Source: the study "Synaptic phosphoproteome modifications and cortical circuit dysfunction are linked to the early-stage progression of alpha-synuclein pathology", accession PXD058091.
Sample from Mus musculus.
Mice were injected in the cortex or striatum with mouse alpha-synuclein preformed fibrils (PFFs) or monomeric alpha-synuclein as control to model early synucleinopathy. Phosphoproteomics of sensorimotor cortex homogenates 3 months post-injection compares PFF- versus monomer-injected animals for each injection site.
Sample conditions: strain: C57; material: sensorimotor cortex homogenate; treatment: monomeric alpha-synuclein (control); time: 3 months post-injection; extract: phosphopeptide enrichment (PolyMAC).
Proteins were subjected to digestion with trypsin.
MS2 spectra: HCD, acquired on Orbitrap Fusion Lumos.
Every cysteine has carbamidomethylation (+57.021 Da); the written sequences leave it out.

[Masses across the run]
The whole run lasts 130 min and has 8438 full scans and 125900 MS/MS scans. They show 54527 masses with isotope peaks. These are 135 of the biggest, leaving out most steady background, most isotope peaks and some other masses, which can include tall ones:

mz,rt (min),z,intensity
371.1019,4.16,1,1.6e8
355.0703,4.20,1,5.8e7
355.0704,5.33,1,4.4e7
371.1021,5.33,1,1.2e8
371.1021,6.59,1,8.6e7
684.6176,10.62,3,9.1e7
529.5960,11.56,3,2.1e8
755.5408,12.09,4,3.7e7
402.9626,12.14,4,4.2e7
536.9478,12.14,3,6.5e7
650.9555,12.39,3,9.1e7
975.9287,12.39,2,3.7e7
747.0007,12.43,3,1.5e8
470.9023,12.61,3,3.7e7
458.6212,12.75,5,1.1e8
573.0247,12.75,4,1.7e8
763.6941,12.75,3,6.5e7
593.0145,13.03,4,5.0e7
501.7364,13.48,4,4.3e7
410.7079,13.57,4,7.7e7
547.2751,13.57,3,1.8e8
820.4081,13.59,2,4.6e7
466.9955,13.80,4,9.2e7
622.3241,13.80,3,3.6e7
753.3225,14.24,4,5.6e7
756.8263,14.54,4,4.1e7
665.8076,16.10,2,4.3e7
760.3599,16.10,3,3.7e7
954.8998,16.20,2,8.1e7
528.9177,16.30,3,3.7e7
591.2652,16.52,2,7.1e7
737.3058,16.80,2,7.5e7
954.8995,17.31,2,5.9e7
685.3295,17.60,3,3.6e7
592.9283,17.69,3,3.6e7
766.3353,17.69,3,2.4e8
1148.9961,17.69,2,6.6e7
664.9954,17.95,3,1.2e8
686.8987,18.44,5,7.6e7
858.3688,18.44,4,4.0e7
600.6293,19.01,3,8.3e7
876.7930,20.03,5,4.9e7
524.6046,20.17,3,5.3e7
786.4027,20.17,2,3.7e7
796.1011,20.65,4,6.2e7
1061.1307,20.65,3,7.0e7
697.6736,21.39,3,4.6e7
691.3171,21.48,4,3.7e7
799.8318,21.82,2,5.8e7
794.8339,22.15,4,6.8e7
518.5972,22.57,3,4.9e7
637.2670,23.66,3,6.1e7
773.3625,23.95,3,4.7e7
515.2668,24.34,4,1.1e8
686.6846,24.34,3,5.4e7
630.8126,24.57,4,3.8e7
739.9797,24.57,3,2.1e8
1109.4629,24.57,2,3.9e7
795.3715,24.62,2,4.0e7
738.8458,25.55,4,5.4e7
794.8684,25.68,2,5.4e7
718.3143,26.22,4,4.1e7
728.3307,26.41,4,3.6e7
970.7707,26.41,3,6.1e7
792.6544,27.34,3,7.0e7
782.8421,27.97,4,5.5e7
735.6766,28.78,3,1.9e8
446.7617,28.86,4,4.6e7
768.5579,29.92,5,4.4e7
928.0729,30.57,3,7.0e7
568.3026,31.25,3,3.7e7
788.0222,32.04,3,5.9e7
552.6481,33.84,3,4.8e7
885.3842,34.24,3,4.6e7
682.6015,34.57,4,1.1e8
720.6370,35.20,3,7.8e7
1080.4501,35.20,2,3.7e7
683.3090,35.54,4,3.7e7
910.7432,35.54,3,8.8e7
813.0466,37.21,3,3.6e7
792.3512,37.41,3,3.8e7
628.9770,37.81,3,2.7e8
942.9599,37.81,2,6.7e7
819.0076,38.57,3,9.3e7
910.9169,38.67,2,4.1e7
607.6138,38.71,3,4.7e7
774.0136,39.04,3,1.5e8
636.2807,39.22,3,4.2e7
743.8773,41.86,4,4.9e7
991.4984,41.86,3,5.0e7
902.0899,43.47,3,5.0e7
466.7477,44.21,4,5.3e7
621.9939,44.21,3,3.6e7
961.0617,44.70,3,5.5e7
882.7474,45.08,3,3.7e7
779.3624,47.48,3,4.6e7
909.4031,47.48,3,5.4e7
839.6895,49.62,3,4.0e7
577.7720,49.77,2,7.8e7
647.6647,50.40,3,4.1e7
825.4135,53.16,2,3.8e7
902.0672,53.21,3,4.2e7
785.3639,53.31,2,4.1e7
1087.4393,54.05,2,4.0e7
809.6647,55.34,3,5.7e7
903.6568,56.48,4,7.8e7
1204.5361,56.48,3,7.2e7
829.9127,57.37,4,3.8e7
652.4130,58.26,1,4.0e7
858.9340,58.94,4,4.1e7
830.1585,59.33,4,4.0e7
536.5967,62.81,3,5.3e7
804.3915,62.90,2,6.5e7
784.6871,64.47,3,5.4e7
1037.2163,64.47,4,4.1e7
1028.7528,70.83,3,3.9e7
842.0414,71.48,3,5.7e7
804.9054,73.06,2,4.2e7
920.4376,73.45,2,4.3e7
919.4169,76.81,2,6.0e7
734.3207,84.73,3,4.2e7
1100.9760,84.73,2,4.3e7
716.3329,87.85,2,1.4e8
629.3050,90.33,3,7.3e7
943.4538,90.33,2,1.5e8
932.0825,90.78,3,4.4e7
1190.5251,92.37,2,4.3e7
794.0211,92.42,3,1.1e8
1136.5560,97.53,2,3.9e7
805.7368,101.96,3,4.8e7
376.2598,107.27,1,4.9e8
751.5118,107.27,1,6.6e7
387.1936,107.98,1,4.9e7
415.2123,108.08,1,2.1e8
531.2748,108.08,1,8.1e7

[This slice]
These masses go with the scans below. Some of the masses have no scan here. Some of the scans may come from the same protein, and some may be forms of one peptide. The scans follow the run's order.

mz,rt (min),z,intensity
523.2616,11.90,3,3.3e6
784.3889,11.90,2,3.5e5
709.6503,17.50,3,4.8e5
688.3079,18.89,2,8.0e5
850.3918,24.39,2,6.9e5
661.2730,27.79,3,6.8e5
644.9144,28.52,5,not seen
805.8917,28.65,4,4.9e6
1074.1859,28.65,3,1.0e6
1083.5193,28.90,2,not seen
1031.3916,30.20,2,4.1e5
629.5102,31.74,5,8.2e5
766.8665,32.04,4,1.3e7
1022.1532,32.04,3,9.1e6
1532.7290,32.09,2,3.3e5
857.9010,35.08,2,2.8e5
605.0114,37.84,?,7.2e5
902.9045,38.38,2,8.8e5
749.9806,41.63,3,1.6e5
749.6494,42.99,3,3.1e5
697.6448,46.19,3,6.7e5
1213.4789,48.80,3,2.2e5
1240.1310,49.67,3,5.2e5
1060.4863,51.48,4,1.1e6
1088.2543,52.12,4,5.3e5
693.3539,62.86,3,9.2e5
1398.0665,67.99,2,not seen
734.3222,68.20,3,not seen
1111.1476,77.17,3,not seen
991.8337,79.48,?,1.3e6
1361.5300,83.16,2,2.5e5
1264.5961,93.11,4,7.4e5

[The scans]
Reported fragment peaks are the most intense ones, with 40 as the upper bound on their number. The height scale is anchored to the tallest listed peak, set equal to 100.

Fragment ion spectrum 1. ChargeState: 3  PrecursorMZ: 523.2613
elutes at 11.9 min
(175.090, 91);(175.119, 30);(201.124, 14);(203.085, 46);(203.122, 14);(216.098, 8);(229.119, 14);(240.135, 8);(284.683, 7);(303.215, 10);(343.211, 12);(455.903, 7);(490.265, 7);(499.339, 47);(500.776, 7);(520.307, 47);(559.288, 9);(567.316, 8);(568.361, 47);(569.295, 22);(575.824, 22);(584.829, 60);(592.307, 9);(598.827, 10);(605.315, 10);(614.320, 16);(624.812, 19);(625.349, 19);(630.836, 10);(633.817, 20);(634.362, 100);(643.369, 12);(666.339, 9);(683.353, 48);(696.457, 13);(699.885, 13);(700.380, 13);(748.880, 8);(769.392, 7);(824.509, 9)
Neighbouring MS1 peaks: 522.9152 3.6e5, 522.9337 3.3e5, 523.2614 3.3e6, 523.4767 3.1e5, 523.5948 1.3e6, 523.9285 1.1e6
Fragment ions: y1 at 175.12, y2 at 303.22, y4 at 499.34, y5 at 666.34, y9²⁺ at 569.30, y10²⁺ at 633.82, y11²⁺ at 683.35, y11³⁺ at 455.90, y12²⁺ at 748.88, b2 at 203.09, y5-H3PO4 at 568.36, y5-H3PO4²⁺ at 284.68, y6-H3PO4 at 696.46, y7-H3PO4 at 824.51, y9-H3PO4²⁺ at 520.31, y10-H3PO4²⁺ at 584.83, y10-H2O²⁺ at 624.81, y11-H3PO4²⁺ at 634.36, y12-H3PO4²⁺ at 699.89, a2 at 175.09, internal VE-CO at 201.12, internal SQ at 216.10, internal VE at 229.12
First choice: AMVESQQKS(ph)PVKR
Est. probability: 0.99

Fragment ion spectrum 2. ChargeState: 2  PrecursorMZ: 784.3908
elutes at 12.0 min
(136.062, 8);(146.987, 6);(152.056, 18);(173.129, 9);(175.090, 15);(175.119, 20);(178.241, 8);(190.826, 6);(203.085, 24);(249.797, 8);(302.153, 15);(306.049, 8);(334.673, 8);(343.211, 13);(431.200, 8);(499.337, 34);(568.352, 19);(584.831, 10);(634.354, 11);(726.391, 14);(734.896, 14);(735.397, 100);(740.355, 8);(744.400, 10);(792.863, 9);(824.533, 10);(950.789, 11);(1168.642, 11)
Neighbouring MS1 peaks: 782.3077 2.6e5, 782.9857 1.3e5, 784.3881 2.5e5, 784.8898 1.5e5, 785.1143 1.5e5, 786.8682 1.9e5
The same neutral mass as scan 1, in a different charge state and at about the same time. Recurring here: scan 1's b2, y1 and y4.
Fragment ions: y1 at 175.12, y4 at 499.34, b2 at 203.09, b3 at 302.15, b4 at 431.20, y5-H3PO4 at 568.35, y10-H3PO4 at 1168.64, y10-H3PO4²⁺ at 584.83, y11-H3PO4²⁺ at 634.35, y12-NH3²⁺ at 740.36, a2 at 175.09, parent-H3PO4²⁺ at 735.40
First choice: AMVESQQKS(ph)PVKR
Est. probability: 0.98

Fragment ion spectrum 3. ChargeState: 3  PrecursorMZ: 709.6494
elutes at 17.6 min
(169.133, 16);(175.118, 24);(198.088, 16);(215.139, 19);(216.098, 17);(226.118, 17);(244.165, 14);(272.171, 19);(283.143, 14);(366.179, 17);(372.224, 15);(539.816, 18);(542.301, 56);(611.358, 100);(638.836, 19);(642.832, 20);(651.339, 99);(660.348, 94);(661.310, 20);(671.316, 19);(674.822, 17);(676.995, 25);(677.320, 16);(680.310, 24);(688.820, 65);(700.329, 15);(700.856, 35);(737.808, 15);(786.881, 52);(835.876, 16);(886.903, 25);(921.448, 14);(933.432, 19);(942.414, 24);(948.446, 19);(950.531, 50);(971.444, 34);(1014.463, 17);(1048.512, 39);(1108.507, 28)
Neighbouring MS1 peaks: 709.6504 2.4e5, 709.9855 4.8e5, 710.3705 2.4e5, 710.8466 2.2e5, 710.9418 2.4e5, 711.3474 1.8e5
Fragment ions: y1 at 175.12, y2 at 272.17, b7 at 680.31, b9 at 921.45, y9-H3PO4 at 971.44, y10-H3PO4 at 1108.51, y17-H3PO4²⁺ at 886.90, parent-H3PO4³⁺ at 677.00
First choice: KQGGGDHQIHSAS(ph)DDEIPR
Est. probability: 0.50
Competing matches: KQGGGDHQIHS(ph)ASDDEIPR, 0.40

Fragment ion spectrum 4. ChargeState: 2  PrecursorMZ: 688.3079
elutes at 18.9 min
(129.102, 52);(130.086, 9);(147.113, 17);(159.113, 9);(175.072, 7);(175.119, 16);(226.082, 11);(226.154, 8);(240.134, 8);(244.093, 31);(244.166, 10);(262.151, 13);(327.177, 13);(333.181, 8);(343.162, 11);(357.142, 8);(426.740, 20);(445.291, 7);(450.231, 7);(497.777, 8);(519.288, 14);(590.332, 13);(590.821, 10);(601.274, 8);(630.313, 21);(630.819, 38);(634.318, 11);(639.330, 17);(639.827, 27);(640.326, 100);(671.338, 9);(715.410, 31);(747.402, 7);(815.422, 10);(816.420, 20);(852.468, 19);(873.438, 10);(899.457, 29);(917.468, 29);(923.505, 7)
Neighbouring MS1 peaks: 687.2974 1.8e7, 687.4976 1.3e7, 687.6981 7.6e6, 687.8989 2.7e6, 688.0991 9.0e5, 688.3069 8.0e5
Fragment ions: y1 at 175.12, y2 at 262.15, y4 at 519.29, y5 at 634.32, y6 at 747.40, y10²⁺ at 601.27, b2 at 175.07, y7-H3PO4 at 816.42, y8-H3PO4 at 917.47, b3-H2O at 244.09, b4-H2O at 343.16, parent-H3PO4²⁺ at 639.33
First choice: SSSVTS(ph)IDKESR
Est. probability: 0.95

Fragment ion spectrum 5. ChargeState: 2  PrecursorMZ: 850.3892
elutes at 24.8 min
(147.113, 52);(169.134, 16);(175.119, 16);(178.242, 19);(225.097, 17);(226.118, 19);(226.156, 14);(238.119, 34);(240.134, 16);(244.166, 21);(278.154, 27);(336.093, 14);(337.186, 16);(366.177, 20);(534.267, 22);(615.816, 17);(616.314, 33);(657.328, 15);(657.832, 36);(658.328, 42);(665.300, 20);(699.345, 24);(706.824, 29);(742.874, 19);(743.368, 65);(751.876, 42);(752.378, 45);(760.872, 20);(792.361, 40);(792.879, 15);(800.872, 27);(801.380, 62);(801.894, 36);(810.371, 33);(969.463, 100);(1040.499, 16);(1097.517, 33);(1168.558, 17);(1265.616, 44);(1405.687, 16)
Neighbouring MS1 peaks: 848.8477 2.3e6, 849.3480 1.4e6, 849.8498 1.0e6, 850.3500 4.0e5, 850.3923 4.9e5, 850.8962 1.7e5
Fragment ions: y1 at 175.12, y7 at 743.37, y9 at 969.46, y10 at 1040.50, y11 at 1097.52, y12 at 1168.56, y13 at 1265.62, b4-H3PO4 at 337.19, a2 at 169.13, internal PAG at 226.12, internal PAS(ph) at 336.09
First choice: VPAS(ph)PAGAPEPSPGETR
Est. probability: 0.99

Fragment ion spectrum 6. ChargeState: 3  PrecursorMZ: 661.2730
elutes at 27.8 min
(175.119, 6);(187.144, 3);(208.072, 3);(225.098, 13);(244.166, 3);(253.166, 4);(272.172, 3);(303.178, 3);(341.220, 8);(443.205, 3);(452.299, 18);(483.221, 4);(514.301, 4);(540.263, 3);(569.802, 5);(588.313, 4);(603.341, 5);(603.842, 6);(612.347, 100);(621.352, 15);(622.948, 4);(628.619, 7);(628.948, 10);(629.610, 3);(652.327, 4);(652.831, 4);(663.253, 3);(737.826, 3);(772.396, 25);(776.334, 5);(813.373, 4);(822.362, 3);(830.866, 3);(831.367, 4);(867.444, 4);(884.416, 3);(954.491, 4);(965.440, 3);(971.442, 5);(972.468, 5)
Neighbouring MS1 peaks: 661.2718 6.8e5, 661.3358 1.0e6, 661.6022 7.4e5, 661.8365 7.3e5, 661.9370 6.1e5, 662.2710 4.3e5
Fragment ions: y1 at 175.12, y2 at 272.17, y4 at 514.30, b7 at 663.25, b8 at 776.33, y7-H3PO4 at 813.37, y8-H3PO4 at 884.42, y9-H3PO4 at 971.44, b3-H2O at 208.07, parent-H3PO4³⁺ at 628.62, parent-H3PO4³⁺ 13C at 628.95
First choice: (pyro)-QGGGDHQIHSAS(ph)DDEIPR
Est. probability: 0.85
Competing matches: (pyro)-QGGGDHQIHS(ph)ASDDEIPR, 0.05

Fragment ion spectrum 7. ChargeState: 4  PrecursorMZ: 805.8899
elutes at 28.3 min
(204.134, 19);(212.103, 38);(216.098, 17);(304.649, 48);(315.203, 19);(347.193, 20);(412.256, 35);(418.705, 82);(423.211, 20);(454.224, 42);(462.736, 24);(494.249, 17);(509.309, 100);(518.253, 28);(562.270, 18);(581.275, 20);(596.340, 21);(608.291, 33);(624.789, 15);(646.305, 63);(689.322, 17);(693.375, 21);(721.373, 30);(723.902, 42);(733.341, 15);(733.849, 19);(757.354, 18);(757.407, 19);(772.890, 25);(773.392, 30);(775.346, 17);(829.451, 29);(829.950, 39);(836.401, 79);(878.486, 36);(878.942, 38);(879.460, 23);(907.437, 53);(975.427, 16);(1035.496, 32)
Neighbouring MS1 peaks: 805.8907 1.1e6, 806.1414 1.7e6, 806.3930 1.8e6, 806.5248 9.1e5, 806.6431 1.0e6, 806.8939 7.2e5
Fragment ions: y3 at 315.20, y4 at 412.26, y5 at 509.31, y6 at 596.34, y15²⁺ at 772.89, b3 at 423.21, b4 at 494.25, b5 at 608.29, b5²⁺ at 304.65, b6 at 721.37, b7 at 836.40, b7²⁺ at 418.71, b8 at 907.44, b8²⁺ at 454.22, b9 at 1035.50, b9²⁺ at 518.25, b14²⁺ at 733.34, y15-H3PO4²⁺ at 723.90, y17-H3PO4²⁺ at 829.45, b11-H2O²⁺ at 581.28, b12-H2O²⁺ at 624.79, a6 at 693.38, internal PN at 212.10, internal QS at 216.10, b14²⁺ 13C at 733.85, y15²⁺ 13C at 773.39, y17-H3PO4²⁺ 13C at 829.95
First choice: REHANIDAQSGSQAPNPSTTIS(ph)PGKSPPPAK
Est. probability: 0.65
Competing matches: REHANIDAQSGSQAPNPSTT(ph)ISPGKSPPPAK, 0.10; REHANIDAQSGSQAPNPS(ph)TTISPGKSPPPAK, 0.05; REHANIDAQSGSQAPNPST(ph)TISPGKSPPPAK, 0.05

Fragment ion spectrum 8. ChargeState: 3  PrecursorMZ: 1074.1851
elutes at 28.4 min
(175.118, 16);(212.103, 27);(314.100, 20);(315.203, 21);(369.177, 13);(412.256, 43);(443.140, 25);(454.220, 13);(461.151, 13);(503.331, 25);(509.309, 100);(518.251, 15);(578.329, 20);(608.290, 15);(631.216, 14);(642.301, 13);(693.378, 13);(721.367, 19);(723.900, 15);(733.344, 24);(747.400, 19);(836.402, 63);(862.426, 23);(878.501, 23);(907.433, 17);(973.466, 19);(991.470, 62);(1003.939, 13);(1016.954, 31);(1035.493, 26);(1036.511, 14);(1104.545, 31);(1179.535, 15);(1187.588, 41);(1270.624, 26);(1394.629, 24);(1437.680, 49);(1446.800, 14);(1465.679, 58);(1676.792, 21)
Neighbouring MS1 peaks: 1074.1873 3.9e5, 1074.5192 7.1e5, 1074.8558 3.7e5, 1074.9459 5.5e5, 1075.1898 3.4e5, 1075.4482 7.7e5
Fragment ions: y3 at 315.20, y4 at 412.26, y5 at 509.31, y9 at 878.50, b5 at 608.29, b6 at 721.37, b7 at 836.40, b8 at 907.43, b8²⁺ at 454.22, b9 at 1035.49, b9²⁺ at 518.25, b11 at 1179.54, b13 at 1394.63, b14 at 1465.68, b14²⁺ at 733.34, b16 at 1676.79, y6-H2O at 578.33, y15-H3PO4 at 1446.80, y15-H3PO4²⁺ at 723.90, a6 at 693.38, a14 at 1437.68, internal PN at 212.10
First choice: REHANIDAQSGSQAPNPSTTIS(ph)PGKSPPPAK
Est. probability: 0.50
Competing matches: REHANIDAQSGSQAPNPSTTISPGKS(ph)PPPAK, 0.20; REHANIDAQSGSQAPNPSTT(ph)ISPGKSPPPAK, 0.10; REHANIDAQSGSQAPNPS(ph)TTISPGKSPPPAK, 0.05

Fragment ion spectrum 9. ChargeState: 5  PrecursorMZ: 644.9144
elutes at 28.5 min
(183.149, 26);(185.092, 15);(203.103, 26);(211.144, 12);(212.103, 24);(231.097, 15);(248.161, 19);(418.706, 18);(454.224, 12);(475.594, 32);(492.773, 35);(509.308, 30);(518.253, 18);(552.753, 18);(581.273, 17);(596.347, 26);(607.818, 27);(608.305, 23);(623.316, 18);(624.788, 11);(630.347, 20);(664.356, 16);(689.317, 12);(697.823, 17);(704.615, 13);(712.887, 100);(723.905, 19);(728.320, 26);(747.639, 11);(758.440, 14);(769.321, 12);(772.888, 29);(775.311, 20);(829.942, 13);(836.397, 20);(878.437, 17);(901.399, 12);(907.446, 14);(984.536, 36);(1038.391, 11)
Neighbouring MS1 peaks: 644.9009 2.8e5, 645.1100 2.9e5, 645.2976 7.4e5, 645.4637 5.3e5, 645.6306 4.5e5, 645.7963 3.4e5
Fragment ions: y5 at 509.31, y6 at 596.35, y15²⁺ at 772.89, y17²⁺ at 878.44, b7 at 836.40, b7²⁺ at 418.71, b8 at 907.45, b8²⁺ at 454.22, b9²⁺ at 518.25, b13²⁺ at 697.82, y15-H3PO4²⁺ at 723.91, b3-H2O²⁺ at 203.10, b11-H2O²⁺ at 581.27, b12-H2O²⁺ at 624.79, b13-NH3²⁺ at 689.32
First choice: REHANIDAQSGSQAPNPSTTIS(ph)PGKSPPPAK
Est. probability: 0.60
Competing matches: REHANIDAQSGSQAPNPSTTISPGKS(ph)PPPAK, 0.10; REHANIDAQSGSQAPNPSTT(ph)ISPGKSPPPAK, 0.05; REHANIDAQSGSQAPNPS(ph)TTISPGKSPPPAK, 0.05

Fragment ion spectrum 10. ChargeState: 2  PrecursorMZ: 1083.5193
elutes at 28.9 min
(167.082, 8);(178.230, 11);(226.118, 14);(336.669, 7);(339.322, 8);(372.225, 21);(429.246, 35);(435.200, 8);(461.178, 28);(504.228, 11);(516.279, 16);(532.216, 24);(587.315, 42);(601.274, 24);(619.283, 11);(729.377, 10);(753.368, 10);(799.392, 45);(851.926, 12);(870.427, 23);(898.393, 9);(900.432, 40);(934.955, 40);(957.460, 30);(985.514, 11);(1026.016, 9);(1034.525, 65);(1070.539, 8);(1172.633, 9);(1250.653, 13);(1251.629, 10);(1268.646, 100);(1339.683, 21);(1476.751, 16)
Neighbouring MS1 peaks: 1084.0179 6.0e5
Fragment ions: y3 at 372.23, y4 at 429.25, y5 at 516.28, y6 at 587.32, y8 at 799.39, y9 at 870.43, y10 at 957.46, y11 at 1070.54, y13 at 1268.65, y14 at 1339.68, y15 at 1476.75, y17²⁺ at 851.93, b8 at 898.39, y13-H2O at 1250.65, y13-NH3 at 1251.63, y19-H3PO4²⁺ at 934.96, b7-H3PO4 at 729.38, parent-H3PO4²⁺ at 1034.53, internal PQ at 226.12, internal PEHA at 435.20
First choice: AKPS(ph)PEHAPTISAPDASGPQK
Est. probability: 0.99

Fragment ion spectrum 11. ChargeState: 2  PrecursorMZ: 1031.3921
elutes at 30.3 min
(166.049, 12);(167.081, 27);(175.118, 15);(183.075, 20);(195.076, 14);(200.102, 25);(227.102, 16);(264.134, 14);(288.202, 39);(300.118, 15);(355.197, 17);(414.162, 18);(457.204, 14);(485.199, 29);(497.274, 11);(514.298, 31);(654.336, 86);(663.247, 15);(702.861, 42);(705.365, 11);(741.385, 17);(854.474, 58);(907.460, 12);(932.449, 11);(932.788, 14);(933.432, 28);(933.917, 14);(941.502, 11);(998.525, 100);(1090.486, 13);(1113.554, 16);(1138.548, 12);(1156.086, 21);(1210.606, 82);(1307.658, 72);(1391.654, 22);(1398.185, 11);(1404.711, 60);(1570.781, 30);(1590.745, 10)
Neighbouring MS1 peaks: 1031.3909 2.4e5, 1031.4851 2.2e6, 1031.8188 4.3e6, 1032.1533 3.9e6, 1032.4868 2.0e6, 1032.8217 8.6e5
Against scan 6, the neutral mass is about 79.97 Da heavier. Shared peaks include scan 6's b7, y1 and y4.
Fragment ions: y1 at 175.12, y4 at 514.30, b7 at 663.25, b9²⁺ at 457.20, y4-NH3 at 497.27
First choice: (pyro)-QGGGDHQIHS(ph)AS(ph)DDEIPR
Est. probability: 0.60

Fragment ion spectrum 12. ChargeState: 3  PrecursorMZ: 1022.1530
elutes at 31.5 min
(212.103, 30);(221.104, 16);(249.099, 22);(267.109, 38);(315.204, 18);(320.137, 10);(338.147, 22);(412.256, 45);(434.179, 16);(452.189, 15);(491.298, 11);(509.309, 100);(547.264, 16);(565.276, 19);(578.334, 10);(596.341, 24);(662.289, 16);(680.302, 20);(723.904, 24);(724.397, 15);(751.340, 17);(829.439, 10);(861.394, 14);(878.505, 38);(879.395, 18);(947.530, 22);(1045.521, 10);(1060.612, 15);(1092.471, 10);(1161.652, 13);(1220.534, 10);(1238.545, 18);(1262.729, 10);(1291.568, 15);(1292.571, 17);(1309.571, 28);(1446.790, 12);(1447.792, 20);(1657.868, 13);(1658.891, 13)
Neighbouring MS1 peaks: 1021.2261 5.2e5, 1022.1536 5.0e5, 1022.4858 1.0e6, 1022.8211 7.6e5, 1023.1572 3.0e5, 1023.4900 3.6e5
Fragment ions: y3 at 315.20, y4 at 412.26, y5 at 509.31, y6 at 596.34, y9 at 878.51, b2 at 267.11, b3 at 338.15, b4 at 452.19, b5 at 565.28, b6 at 680.30, b7 at 751.34, b8 at 879.40, b12 at 1238.55, b13 at 1309.57, y6-H2O at 578.33, y10-H3PO4 at 947.53, y11-H3PO4 at 1060.61, y15-H3PO4 at 1446.79, y15-H3PO4²⁺ at 723.90, b2-H2O at 249.10, b3-H2O at 320.14, b4-H2O at 434.18, b5-H2O at 547.26, b6-H2O at 662.29, b8-H2O at 861.39, b11-H2O at 1092.47, b12-H2O at 1220.53, b13-H2O at 1291.57, internal PN at 212.10, b13-H2O 13C at 1292.57, y15-H3PO4 13C at 1447.79
First choice: EHANIDAQSGSQAPNPSTTIS(ph)PGKSPPPAK
Est. probability: 0.99

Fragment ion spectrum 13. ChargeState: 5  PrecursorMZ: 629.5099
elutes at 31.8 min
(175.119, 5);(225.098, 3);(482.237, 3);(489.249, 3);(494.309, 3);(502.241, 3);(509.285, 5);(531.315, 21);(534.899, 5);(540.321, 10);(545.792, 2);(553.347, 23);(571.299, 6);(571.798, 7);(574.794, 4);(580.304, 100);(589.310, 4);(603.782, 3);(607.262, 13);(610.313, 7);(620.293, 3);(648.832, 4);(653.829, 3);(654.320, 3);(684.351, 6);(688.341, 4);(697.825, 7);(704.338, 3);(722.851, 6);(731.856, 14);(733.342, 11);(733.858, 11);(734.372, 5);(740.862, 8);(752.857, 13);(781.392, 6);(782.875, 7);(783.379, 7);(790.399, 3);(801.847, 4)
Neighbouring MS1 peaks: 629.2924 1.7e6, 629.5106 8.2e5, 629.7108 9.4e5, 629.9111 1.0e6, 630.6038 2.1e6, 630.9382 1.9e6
Fragment ions: y4 at 494.31, y11²⁺ at 603.78, y13²⁺ at 697.83, y14²⁺ at 733.34, y15²⁺ at 782.88, b2 at 225.10, b12²⁺ at 574.79, b13²⁺ at 610.31, b14²⁺ at 653.83, b16²⁺ at 740.86, b17²⁺ at 790.40, y13-H3PO4²⁺ at 648.83, y14-H3PO4²⁺ at 684.35, b15-H2O²⁺ at 688.34, b16-H2O²⁺ at 731.86, b17-H2O²⁺ at 781.39, y15²⁺ 13C at 783.38
First choice: HSSPVGRPSVGSASSSVVASTSGSKEGS(ph)PLHK
Est. probability: 0.65
Competing matches: HSSPVGRPSVGSASSSVVASTSGS(ph)KEGSPLHK, 0.10; HSSPVGRPSVGSASSSVVASTS(ph)GSKEGSPLHK, 0.10

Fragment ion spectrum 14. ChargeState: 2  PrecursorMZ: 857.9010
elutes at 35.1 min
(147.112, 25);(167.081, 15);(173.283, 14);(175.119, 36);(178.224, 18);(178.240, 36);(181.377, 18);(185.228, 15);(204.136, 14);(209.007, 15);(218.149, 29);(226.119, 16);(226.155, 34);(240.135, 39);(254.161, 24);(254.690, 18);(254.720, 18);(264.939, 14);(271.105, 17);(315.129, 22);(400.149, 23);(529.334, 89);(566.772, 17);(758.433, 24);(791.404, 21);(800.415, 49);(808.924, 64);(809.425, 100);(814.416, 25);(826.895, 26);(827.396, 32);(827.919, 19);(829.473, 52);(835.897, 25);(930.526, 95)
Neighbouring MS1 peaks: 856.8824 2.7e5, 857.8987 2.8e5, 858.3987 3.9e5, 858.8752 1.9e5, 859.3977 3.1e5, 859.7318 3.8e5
Fragment ions: y1 at 147.11, y2 at 218.15, y5 at 529.33, y7 at 758.43, y8 at 829.47, y9 at 930.53, b4-H3PO4 at 400.15
First choice: S(ph)ESNSSITATQPTLAK
Est. probability: 0.40
Competing matches: SESNS(ph)SITATQPTLAK, 0.25; SESNSS(ph)ITATQPTLAK, 0.15; SES(ph)NSSITATQPTLAK, 0.10

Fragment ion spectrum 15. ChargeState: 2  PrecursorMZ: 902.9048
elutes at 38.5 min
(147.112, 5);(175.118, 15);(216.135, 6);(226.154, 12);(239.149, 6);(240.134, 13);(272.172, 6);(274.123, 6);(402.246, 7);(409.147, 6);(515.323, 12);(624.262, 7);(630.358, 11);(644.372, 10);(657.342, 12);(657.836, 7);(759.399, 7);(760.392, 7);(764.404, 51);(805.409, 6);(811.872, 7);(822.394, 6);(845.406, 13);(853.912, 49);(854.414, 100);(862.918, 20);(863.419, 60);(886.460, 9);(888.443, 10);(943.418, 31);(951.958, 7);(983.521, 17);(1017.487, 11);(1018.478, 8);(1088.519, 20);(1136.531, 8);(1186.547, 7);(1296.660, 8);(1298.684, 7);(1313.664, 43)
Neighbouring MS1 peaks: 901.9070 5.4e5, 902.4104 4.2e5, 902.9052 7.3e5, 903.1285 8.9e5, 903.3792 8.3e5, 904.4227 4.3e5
Fragment ions: y1 at 175.12, y8 at 764.40, b2 at 274.12, b8-H3PO4 at 943.42, parent-H3PO4²⁺ at 853.91
First choice: LCWNGSRS(ph)PPGPPGSR
Est. probability: 0.55

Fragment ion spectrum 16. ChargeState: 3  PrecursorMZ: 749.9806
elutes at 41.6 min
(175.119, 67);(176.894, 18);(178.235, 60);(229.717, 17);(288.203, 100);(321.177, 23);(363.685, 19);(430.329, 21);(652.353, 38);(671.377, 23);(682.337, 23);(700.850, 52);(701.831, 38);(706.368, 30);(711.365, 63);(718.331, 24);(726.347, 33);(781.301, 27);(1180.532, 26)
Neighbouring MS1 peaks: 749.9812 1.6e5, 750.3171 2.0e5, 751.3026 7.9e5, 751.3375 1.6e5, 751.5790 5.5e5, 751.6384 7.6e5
Fragment ions: no assignments
First choice: unknown

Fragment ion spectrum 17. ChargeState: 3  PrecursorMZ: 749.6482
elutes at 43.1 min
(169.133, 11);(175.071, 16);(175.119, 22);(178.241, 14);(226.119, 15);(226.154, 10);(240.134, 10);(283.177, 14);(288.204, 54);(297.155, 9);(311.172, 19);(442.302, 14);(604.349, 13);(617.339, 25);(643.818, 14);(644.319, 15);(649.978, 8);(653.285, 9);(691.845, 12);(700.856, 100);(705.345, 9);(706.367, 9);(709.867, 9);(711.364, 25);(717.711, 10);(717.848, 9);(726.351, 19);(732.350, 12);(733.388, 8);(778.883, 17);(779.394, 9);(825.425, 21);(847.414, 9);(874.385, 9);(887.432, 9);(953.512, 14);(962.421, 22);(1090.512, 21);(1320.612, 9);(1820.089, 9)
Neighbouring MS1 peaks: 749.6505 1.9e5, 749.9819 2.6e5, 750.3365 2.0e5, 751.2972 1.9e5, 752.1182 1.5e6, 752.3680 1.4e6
Fragment ions: y1 at 175.12, y2 at 288.20, y6 at 726.35, y7 at 825.43, y8 at 953.51, y12²⁺ at 711.36, b2 at 175.07
First choice: SSSDTS(ph)T(ph)PEELKVHEGDLR
Est. probability: 0.20
Competing matches: SSS(ph)DTST(ph)PEELKVHEGDLR, 0.15; SSSDT(ph)ST(ph)PEELKVHEGDLR, 0.15; SSS(ph)DTS(ph)TPEELKVHEGDLR, 0.10

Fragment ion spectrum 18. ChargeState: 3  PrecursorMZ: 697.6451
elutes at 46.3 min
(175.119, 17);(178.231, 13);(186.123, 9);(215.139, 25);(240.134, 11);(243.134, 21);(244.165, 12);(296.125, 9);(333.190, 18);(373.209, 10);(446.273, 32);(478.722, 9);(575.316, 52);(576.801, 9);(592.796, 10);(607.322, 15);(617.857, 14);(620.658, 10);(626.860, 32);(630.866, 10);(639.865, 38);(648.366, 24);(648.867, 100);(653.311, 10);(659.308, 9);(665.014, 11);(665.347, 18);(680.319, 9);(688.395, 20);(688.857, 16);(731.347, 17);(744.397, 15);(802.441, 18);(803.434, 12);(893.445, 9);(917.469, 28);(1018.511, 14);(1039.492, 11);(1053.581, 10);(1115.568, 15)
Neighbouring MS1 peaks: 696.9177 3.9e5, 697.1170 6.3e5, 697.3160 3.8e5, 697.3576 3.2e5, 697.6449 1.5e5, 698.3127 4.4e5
Fragment ions: y1 at 175.12, y3 at 333.19, y4 at 446.27, y5 at 575.32, y6 at 688.40, y7 at 802.44, y8 at 917.47, y9 at 1018.51, y10 at 1115.57, y11-H3PO4²⁺ at 592.80
First choice: QQGKS(ph)LSS(ph)PTDNLELSAR
Est. probability: 0.65
Competing matches: QQGKSLS(ph)S(ph)PTDNLELSAR, 0.30

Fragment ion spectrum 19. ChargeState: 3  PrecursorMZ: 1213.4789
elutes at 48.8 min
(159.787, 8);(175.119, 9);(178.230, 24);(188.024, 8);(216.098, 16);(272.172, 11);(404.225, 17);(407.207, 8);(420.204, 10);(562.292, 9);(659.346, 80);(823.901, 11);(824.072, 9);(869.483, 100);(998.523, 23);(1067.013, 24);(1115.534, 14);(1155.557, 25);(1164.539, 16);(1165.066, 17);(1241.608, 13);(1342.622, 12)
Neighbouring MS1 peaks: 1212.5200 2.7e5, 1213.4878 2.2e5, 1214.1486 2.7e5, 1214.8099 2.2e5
Fragment ions: y1 at 175.12, y4 at 404.23, y6 at 562.29, y7 at 659.35, y9 at 869.48, y10 at 998.52, y12 at 1241.61, b2 at 216.10
First choice: SQS(ph)ELDDQHDYDSVAS(ph)DEDTDQEPLPSAGATR
Est. probability: 0.20
Competing matches: SQS(ph)ELDDQHDYDS(ph)VASDEDTDQEPLPSAGATR, 0.20; SQSELDDQHDYDS(ph)VAS(ph)DEDTDQEPLPSAGATR, 0.15; SQS(ph)ELDDQHDY(ph)DSVASDEDTDQEPLPSAGATR, 0.05

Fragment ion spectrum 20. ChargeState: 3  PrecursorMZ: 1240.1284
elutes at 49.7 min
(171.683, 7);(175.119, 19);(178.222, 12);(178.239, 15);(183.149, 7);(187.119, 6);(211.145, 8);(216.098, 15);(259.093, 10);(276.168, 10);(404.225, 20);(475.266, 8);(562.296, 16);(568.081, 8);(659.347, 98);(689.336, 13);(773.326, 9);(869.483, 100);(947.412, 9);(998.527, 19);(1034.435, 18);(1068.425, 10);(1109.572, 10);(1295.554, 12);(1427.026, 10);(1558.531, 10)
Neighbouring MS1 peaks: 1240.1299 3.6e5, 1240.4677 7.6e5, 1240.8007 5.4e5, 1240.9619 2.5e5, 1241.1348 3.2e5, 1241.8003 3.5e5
Fragment ions: y1 at 175.12, y2 at 276.17, y4 at 404.23, y5 at 475.27, y6 at 562.30, y7 at 659.35, y9 at 869.48, y10 at 998.53, b2 at 216.10, internal PL-CO at 183.15, internal PL at 211.15
First choice: SQS(ph)ELDDQHDYDS(ph)VAS(ph)DEDTDQEPLPSAGATR
Est. probability: 0.15
Competing matches: SQS(ph)ELDDQHDYDS(ph)VASDEDT(ph)DQEPLPSAGATR, 0.10; SQS(ph)ELDDQHDYDSVAS(ph)DEDT(ph)DQEPLPSAGATR, 0.10; SQS(ph)ELDDQHDY(ph)DSVAS(ph)DEDTDQEPLPSAGATR, 0.10

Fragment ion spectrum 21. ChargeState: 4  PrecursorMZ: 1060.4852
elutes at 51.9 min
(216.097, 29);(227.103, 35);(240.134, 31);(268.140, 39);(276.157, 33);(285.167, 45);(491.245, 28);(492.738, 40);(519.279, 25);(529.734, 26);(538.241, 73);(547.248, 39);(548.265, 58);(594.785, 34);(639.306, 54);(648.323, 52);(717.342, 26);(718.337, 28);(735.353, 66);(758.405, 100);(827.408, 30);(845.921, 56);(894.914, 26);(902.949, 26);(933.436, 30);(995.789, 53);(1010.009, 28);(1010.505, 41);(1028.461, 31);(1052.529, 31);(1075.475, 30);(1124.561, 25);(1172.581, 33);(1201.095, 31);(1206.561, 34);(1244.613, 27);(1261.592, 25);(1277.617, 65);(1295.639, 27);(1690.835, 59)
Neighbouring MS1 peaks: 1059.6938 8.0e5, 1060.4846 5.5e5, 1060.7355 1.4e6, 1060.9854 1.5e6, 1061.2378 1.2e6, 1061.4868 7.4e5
Fragment ions: y2 at 276.16, y4 at 491.25, y5 at 548.27, y7 at 758.41, y15²⁺ at 894.91, b2 at 285.17, b4 at 519.28, b5 at 648.32, b6 at 735.35, b9²⁺ at 547.25, b10 at 1206.56, b11 at 1277.62, b11²⁺ at 639.31, y10-H3PO4 at 1052.53, y15-H3PO4 at 1690.84, y15-H3PO4²⁺ at 845.92, y18-H3PO4²⁺ at 1010.01, y21-H3PO4²⁺ at 1172.58, y22-H3PO4²⁺ at 1201.10, y23-H3PO4²⁺ at 1244.61, b2-NH3 at 268.14, b6-H2O at 717.34, b6-NH3 at 718.34, b9-H2O at 1075.48, b9-H2O²⁺ at 538.24, b10-H2O²⁺ at 594.79, internal SQ at 216.10, internal PE at 227.10, y18-H3PO4²⁺ 13C at 1010.51
First choice: QRPHESPCTLACDTSGPEVSQIPCRPQPQS(ph)PLGSQEK
Est. probability: 0.90

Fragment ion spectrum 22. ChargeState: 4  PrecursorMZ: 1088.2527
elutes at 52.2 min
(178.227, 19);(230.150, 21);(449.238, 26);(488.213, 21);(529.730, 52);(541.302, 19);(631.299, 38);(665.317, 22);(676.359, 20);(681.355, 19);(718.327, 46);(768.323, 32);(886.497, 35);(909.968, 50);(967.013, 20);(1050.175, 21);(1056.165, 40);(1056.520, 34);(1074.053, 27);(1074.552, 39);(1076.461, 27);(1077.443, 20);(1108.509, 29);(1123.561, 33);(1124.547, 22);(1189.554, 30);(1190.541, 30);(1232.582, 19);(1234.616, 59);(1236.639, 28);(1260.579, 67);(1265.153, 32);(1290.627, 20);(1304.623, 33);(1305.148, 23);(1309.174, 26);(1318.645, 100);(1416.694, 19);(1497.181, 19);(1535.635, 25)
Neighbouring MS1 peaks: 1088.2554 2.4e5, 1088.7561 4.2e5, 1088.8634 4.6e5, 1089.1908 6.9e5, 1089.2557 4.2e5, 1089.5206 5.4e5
Fragment ions: y6 at 676.36, y8 at 886.50, b5 at 631.30, b6 at 718.33, b8²⁺ at 488.21, b9 at 1076.46, b10 at 1189.55, b11 at 1260.58, b13 at 1535.64, b13²⁺ at 768.32, y16-H3PO4²⁺ at 909.97, y19-H3PO4²⁺ at 1074.05, y22-H3PO4²⁺ at 1236.64, y23-H3PO4²⁺ at 1265.15, y23-H2O²⁺ at 1305.15, y26-H3PO4²⁺ at 1416.69, b9-H2O²⁺ at 529.73, a11 at 1232.58, y19-H3PO4²⁺ 13C at 1074.55
First choice: (pyro)-QRPHESPCTLACDTSGPEVSQIPCRPQPQS(ph)PLGSQEKK
Est. probability: 0.90

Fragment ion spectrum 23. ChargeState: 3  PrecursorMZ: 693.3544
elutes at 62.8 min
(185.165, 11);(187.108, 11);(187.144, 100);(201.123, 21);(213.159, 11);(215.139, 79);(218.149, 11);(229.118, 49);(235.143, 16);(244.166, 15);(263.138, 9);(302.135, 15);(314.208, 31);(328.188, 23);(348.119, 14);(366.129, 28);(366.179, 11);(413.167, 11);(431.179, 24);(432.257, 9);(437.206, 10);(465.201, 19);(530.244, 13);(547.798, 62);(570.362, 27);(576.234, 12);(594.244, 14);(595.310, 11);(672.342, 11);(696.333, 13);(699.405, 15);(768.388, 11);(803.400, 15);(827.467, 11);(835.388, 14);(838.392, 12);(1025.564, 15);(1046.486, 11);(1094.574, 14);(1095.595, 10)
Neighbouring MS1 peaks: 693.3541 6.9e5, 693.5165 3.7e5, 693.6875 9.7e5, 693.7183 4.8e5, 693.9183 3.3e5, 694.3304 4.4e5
Fragment ions: y2 at 218.15, y6 at 570.36, y7 at 699.41, y8 at 827.47, y10 at 1025.56, b2 at 215.14, b3 at 314.21, y2-NH3 at 201.12, y11-H3PO4²⁺ at 547.80, a2 at 187.14, internal LV-CO at 185.17, internal LV at 213.16
First choice: TLVLSSSPTS(ph)PTQEPLAAAK
Est. probability: 0.80
Competing matches: TLVLSSS(ph)PTSPTQEPLAAAK, 0.05

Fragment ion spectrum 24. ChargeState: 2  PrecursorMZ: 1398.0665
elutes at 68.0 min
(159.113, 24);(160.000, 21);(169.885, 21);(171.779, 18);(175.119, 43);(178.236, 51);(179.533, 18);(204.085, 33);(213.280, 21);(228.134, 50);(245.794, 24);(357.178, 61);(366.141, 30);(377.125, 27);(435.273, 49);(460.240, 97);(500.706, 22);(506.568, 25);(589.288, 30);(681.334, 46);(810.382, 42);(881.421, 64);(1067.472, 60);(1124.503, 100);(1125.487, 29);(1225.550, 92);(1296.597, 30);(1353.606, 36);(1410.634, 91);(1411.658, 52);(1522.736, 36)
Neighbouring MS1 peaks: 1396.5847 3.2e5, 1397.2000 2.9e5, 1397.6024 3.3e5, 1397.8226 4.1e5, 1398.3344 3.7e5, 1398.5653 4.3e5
Fragment ions: y1 at 175.12, y3 at 435.27, y5 at 681.33, y6 at 810.38, y7 at 881.42, y9 at 1067.47, y10 at 1124.50, y11 at 1225.55, y12 at 1296.60, y13 at 1353.61, y14 at 1410.63, b2 at 228.13, b3 at 357.18
First choice: VQEAQDSDS(ph)DTEGGATGGEAEMDFLR
Est. probability: 0.40
Competing matches: VQEAQDS(ph)DSDTEGGATGGEAEMDFLR, 0.30; VQEAQDSDSDT(ph)EGGATGGEAEMDFLR, 0.15

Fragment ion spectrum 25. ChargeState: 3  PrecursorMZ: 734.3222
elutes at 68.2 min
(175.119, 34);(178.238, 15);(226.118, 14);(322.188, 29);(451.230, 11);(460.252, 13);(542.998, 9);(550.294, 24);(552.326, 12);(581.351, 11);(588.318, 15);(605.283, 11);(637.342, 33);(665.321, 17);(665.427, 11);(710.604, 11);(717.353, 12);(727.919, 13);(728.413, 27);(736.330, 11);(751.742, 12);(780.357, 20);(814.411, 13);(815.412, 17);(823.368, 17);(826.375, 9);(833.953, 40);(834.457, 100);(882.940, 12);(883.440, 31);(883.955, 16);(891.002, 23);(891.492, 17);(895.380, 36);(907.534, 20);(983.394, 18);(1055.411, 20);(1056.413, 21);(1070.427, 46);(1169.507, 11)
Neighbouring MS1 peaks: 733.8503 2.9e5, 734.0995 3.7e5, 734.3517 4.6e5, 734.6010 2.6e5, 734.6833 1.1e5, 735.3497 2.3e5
Fragment ions: y1 at 175.12, y5 at 605.28, y6 at 736.33, y7 at 823.37, y8 at 983.39, y9 at 1070.43, y10 at 1169.51
First choice: MTVNESEQLVSCSMDDTVR
Est. probability: 0.90

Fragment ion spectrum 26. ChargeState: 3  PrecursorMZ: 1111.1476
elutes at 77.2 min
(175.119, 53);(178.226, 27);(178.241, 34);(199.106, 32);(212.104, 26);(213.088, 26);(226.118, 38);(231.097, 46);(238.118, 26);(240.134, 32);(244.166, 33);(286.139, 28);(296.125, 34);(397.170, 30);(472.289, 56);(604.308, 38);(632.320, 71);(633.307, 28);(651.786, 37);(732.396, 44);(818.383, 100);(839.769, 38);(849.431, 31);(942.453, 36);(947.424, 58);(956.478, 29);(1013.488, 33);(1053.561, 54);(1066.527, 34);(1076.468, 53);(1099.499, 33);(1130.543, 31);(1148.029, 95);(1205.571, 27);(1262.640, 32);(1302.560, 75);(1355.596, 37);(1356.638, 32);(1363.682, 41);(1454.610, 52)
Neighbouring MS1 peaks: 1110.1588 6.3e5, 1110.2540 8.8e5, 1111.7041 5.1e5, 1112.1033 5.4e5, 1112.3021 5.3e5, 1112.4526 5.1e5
Fragment ions: y1 at 175.12, y4 at 472.29, y7 at 818.38, y8 at 947.42, y9 at 1076.47, y11 at 1302.56, y11²⁺ at 651.79, b6 at 632.32, b10 at 1066.53
First choice: KISSESFSSLSSDYLETS(ph)PEEEGECPLSR picked at isotope +1
Est. probability: 0.25
Competing matches: KISSESFSSLSSDY(ph)LETSPEEEGECPLSR picked at isotope +1, 0.20; KISSESFSSLS(ph)SDYLETSPEEEGECPLSR picked at isotope +1, 0.10; KISSESFSSLSS(ph)DYLETSPEEEGECPLSR picked at isotope +1, 0.10

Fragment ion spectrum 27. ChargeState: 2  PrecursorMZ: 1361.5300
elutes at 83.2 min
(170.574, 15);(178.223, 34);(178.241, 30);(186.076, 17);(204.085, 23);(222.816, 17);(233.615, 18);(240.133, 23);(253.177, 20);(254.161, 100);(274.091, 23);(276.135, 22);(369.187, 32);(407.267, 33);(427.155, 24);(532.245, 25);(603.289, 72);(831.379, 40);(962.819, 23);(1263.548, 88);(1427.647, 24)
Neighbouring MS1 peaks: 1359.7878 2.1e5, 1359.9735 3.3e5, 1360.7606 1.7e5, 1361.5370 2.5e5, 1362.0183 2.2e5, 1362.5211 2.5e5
Fragment ions: y3 at 407.27, b2 at 254.16, b3 at 369.19, b4 at 532.25, b5 at 603.29, b7 at 831.38, internal FQ at 276.14
First choice: RPDYAPMES(ph)S(ph)DEEDEEFQFIK
Est. probability: 0.90

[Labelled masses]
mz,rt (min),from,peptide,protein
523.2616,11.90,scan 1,AMVESQQKS(ph)PVKR,Dst
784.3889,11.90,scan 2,AMVESQQKS(ph)PVKR,Dst
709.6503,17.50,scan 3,KQGGGDHQIHSAS(ph)DDEIPR (site uncertain),Btbd8
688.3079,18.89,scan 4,SSSVTS(ph)IDKESR,Stxbp5
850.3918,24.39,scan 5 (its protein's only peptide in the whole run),VPAS(ph)PAGAPEPSPGETR,Tmem271rt (rests on one peptide)
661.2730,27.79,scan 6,(pyro)-QGGGDHQIHSAS(ph)DDEIPR (site uncertain),Btbd8
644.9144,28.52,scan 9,REHANIDAQSGSQAPNPSTTIS(ph)PGKSPPPAK (site uncertain),Sirt2
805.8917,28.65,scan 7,REHANIDAQSGSQAPNPSTTIS(ph)PGKSPPPAK (site uncertain),Sirt2
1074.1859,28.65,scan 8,REHANIDAQSGSQAPNPSTTIS(ph)PGKSPPPAK (site uncertain),Sirt2
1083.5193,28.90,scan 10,AKPS(ph)PEHAPTISAPDASGPQK,Pex19
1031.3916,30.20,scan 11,(pyro)-QGGGDHQIHS(ph)AS(ph)DDEIPR (uncertain),"Btbd8, if the peptide is right"
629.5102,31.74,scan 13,HSSPVGRPSVGSASSSVVASTSGSKEGS(ph)PLHK (site uncertain),Clip2
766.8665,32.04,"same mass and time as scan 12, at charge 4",EHANIDAQSGSQAPNPSTTIS(ph)PGKSPPPAK,Sirt2
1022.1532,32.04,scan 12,EHANIDAQSGSQAPNPSTTIS(ph)PGKSPPPAK,Sirt2
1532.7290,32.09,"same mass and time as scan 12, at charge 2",EHANIDAQSGSQAPNPSTTIS(ph)PGKSPPPAK,Sirt2
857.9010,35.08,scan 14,S(ph)ESNSSITATQPTLAK (site uncertain),Dst
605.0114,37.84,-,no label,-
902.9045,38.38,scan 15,LCWNGSRS(ph)PPGPPGSR (uncertain),"Gucy1a2, if the peptide is right"
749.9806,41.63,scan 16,no label,-
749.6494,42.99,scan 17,SSSDTS(ph)T(ph)PEELKVHEGDLR (only a guess),"Btbd8, if the peptide is right"
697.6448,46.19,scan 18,QQGKS(ph)LSS(ph)PTDNLELSAR (site uncertain),Git1
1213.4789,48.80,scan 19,SQS(ph)ELDDQHDYDSVAS(ph)DEDTDQEPLPSAGATR (only a guess),"Git1, if the peptide is right"
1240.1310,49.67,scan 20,SQS(ph)ELDDQHDYDS(ph)VAS(ph)DEDTDQEPLPSAGATR (only a guess),"Git1, if the peptide is right"
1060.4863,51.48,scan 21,QRPHESPCTLACDTSGPEVSQIPCRPQPQS(ph)PLGSQEK,Btbd8
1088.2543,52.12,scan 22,(pyro)-QRPHESPCTLACDTSGPEVSQIPCRPQPQS(ph)PLGSQEKK,Btbd8
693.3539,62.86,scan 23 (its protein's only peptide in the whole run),TLVLSSSPTS(ph)PTQEPLAAAK (site uncertain),Rab3ip (rests on one peptide)
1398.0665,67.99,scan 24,VQEAQDSDS(ph)DTEGGATGGEAEMDFLR (site uncertain),Sirt2
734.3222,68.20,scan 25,MTVNESEQLVSCSMDDTVR,Wdr1
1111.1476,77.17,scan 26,KISSESFSSLSSDYLETS(ph)PEEEGECPLSR picked at isotope +1 (only a guess),"Gucy1a2, if the peptide is right"
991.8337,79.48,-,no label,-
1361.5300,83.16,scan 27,RPDYAPMES(ph)S(ph)DEEDEEFQFIK,Mfap1a
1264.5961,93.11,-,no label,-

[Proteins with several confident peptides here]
- Scans 1, 2 and 14: 2 peptides of Dystonin (Dst, Q91ZU6). These scans cover residues 1373-1385 and 7184-7199 of its 7393 residues.
- Scans 3, 6, 21 and 22: 4 peptides of BTB/POZ domain-containing protein 8 (Btbd8, D3YUB6). These scans cover residues 964-1001 and 1285-1303 of its 1751 residues. Scans 11 and 17 may belong here too.
- Scans 7, 8, 9, 12 and 24: 3 peptides of NAD-dependent protein deacetylase sirtuin-2 (Sirt2, Q8VDQ8). These scans cover residues 17-42 and 347-377 of its 389 residues.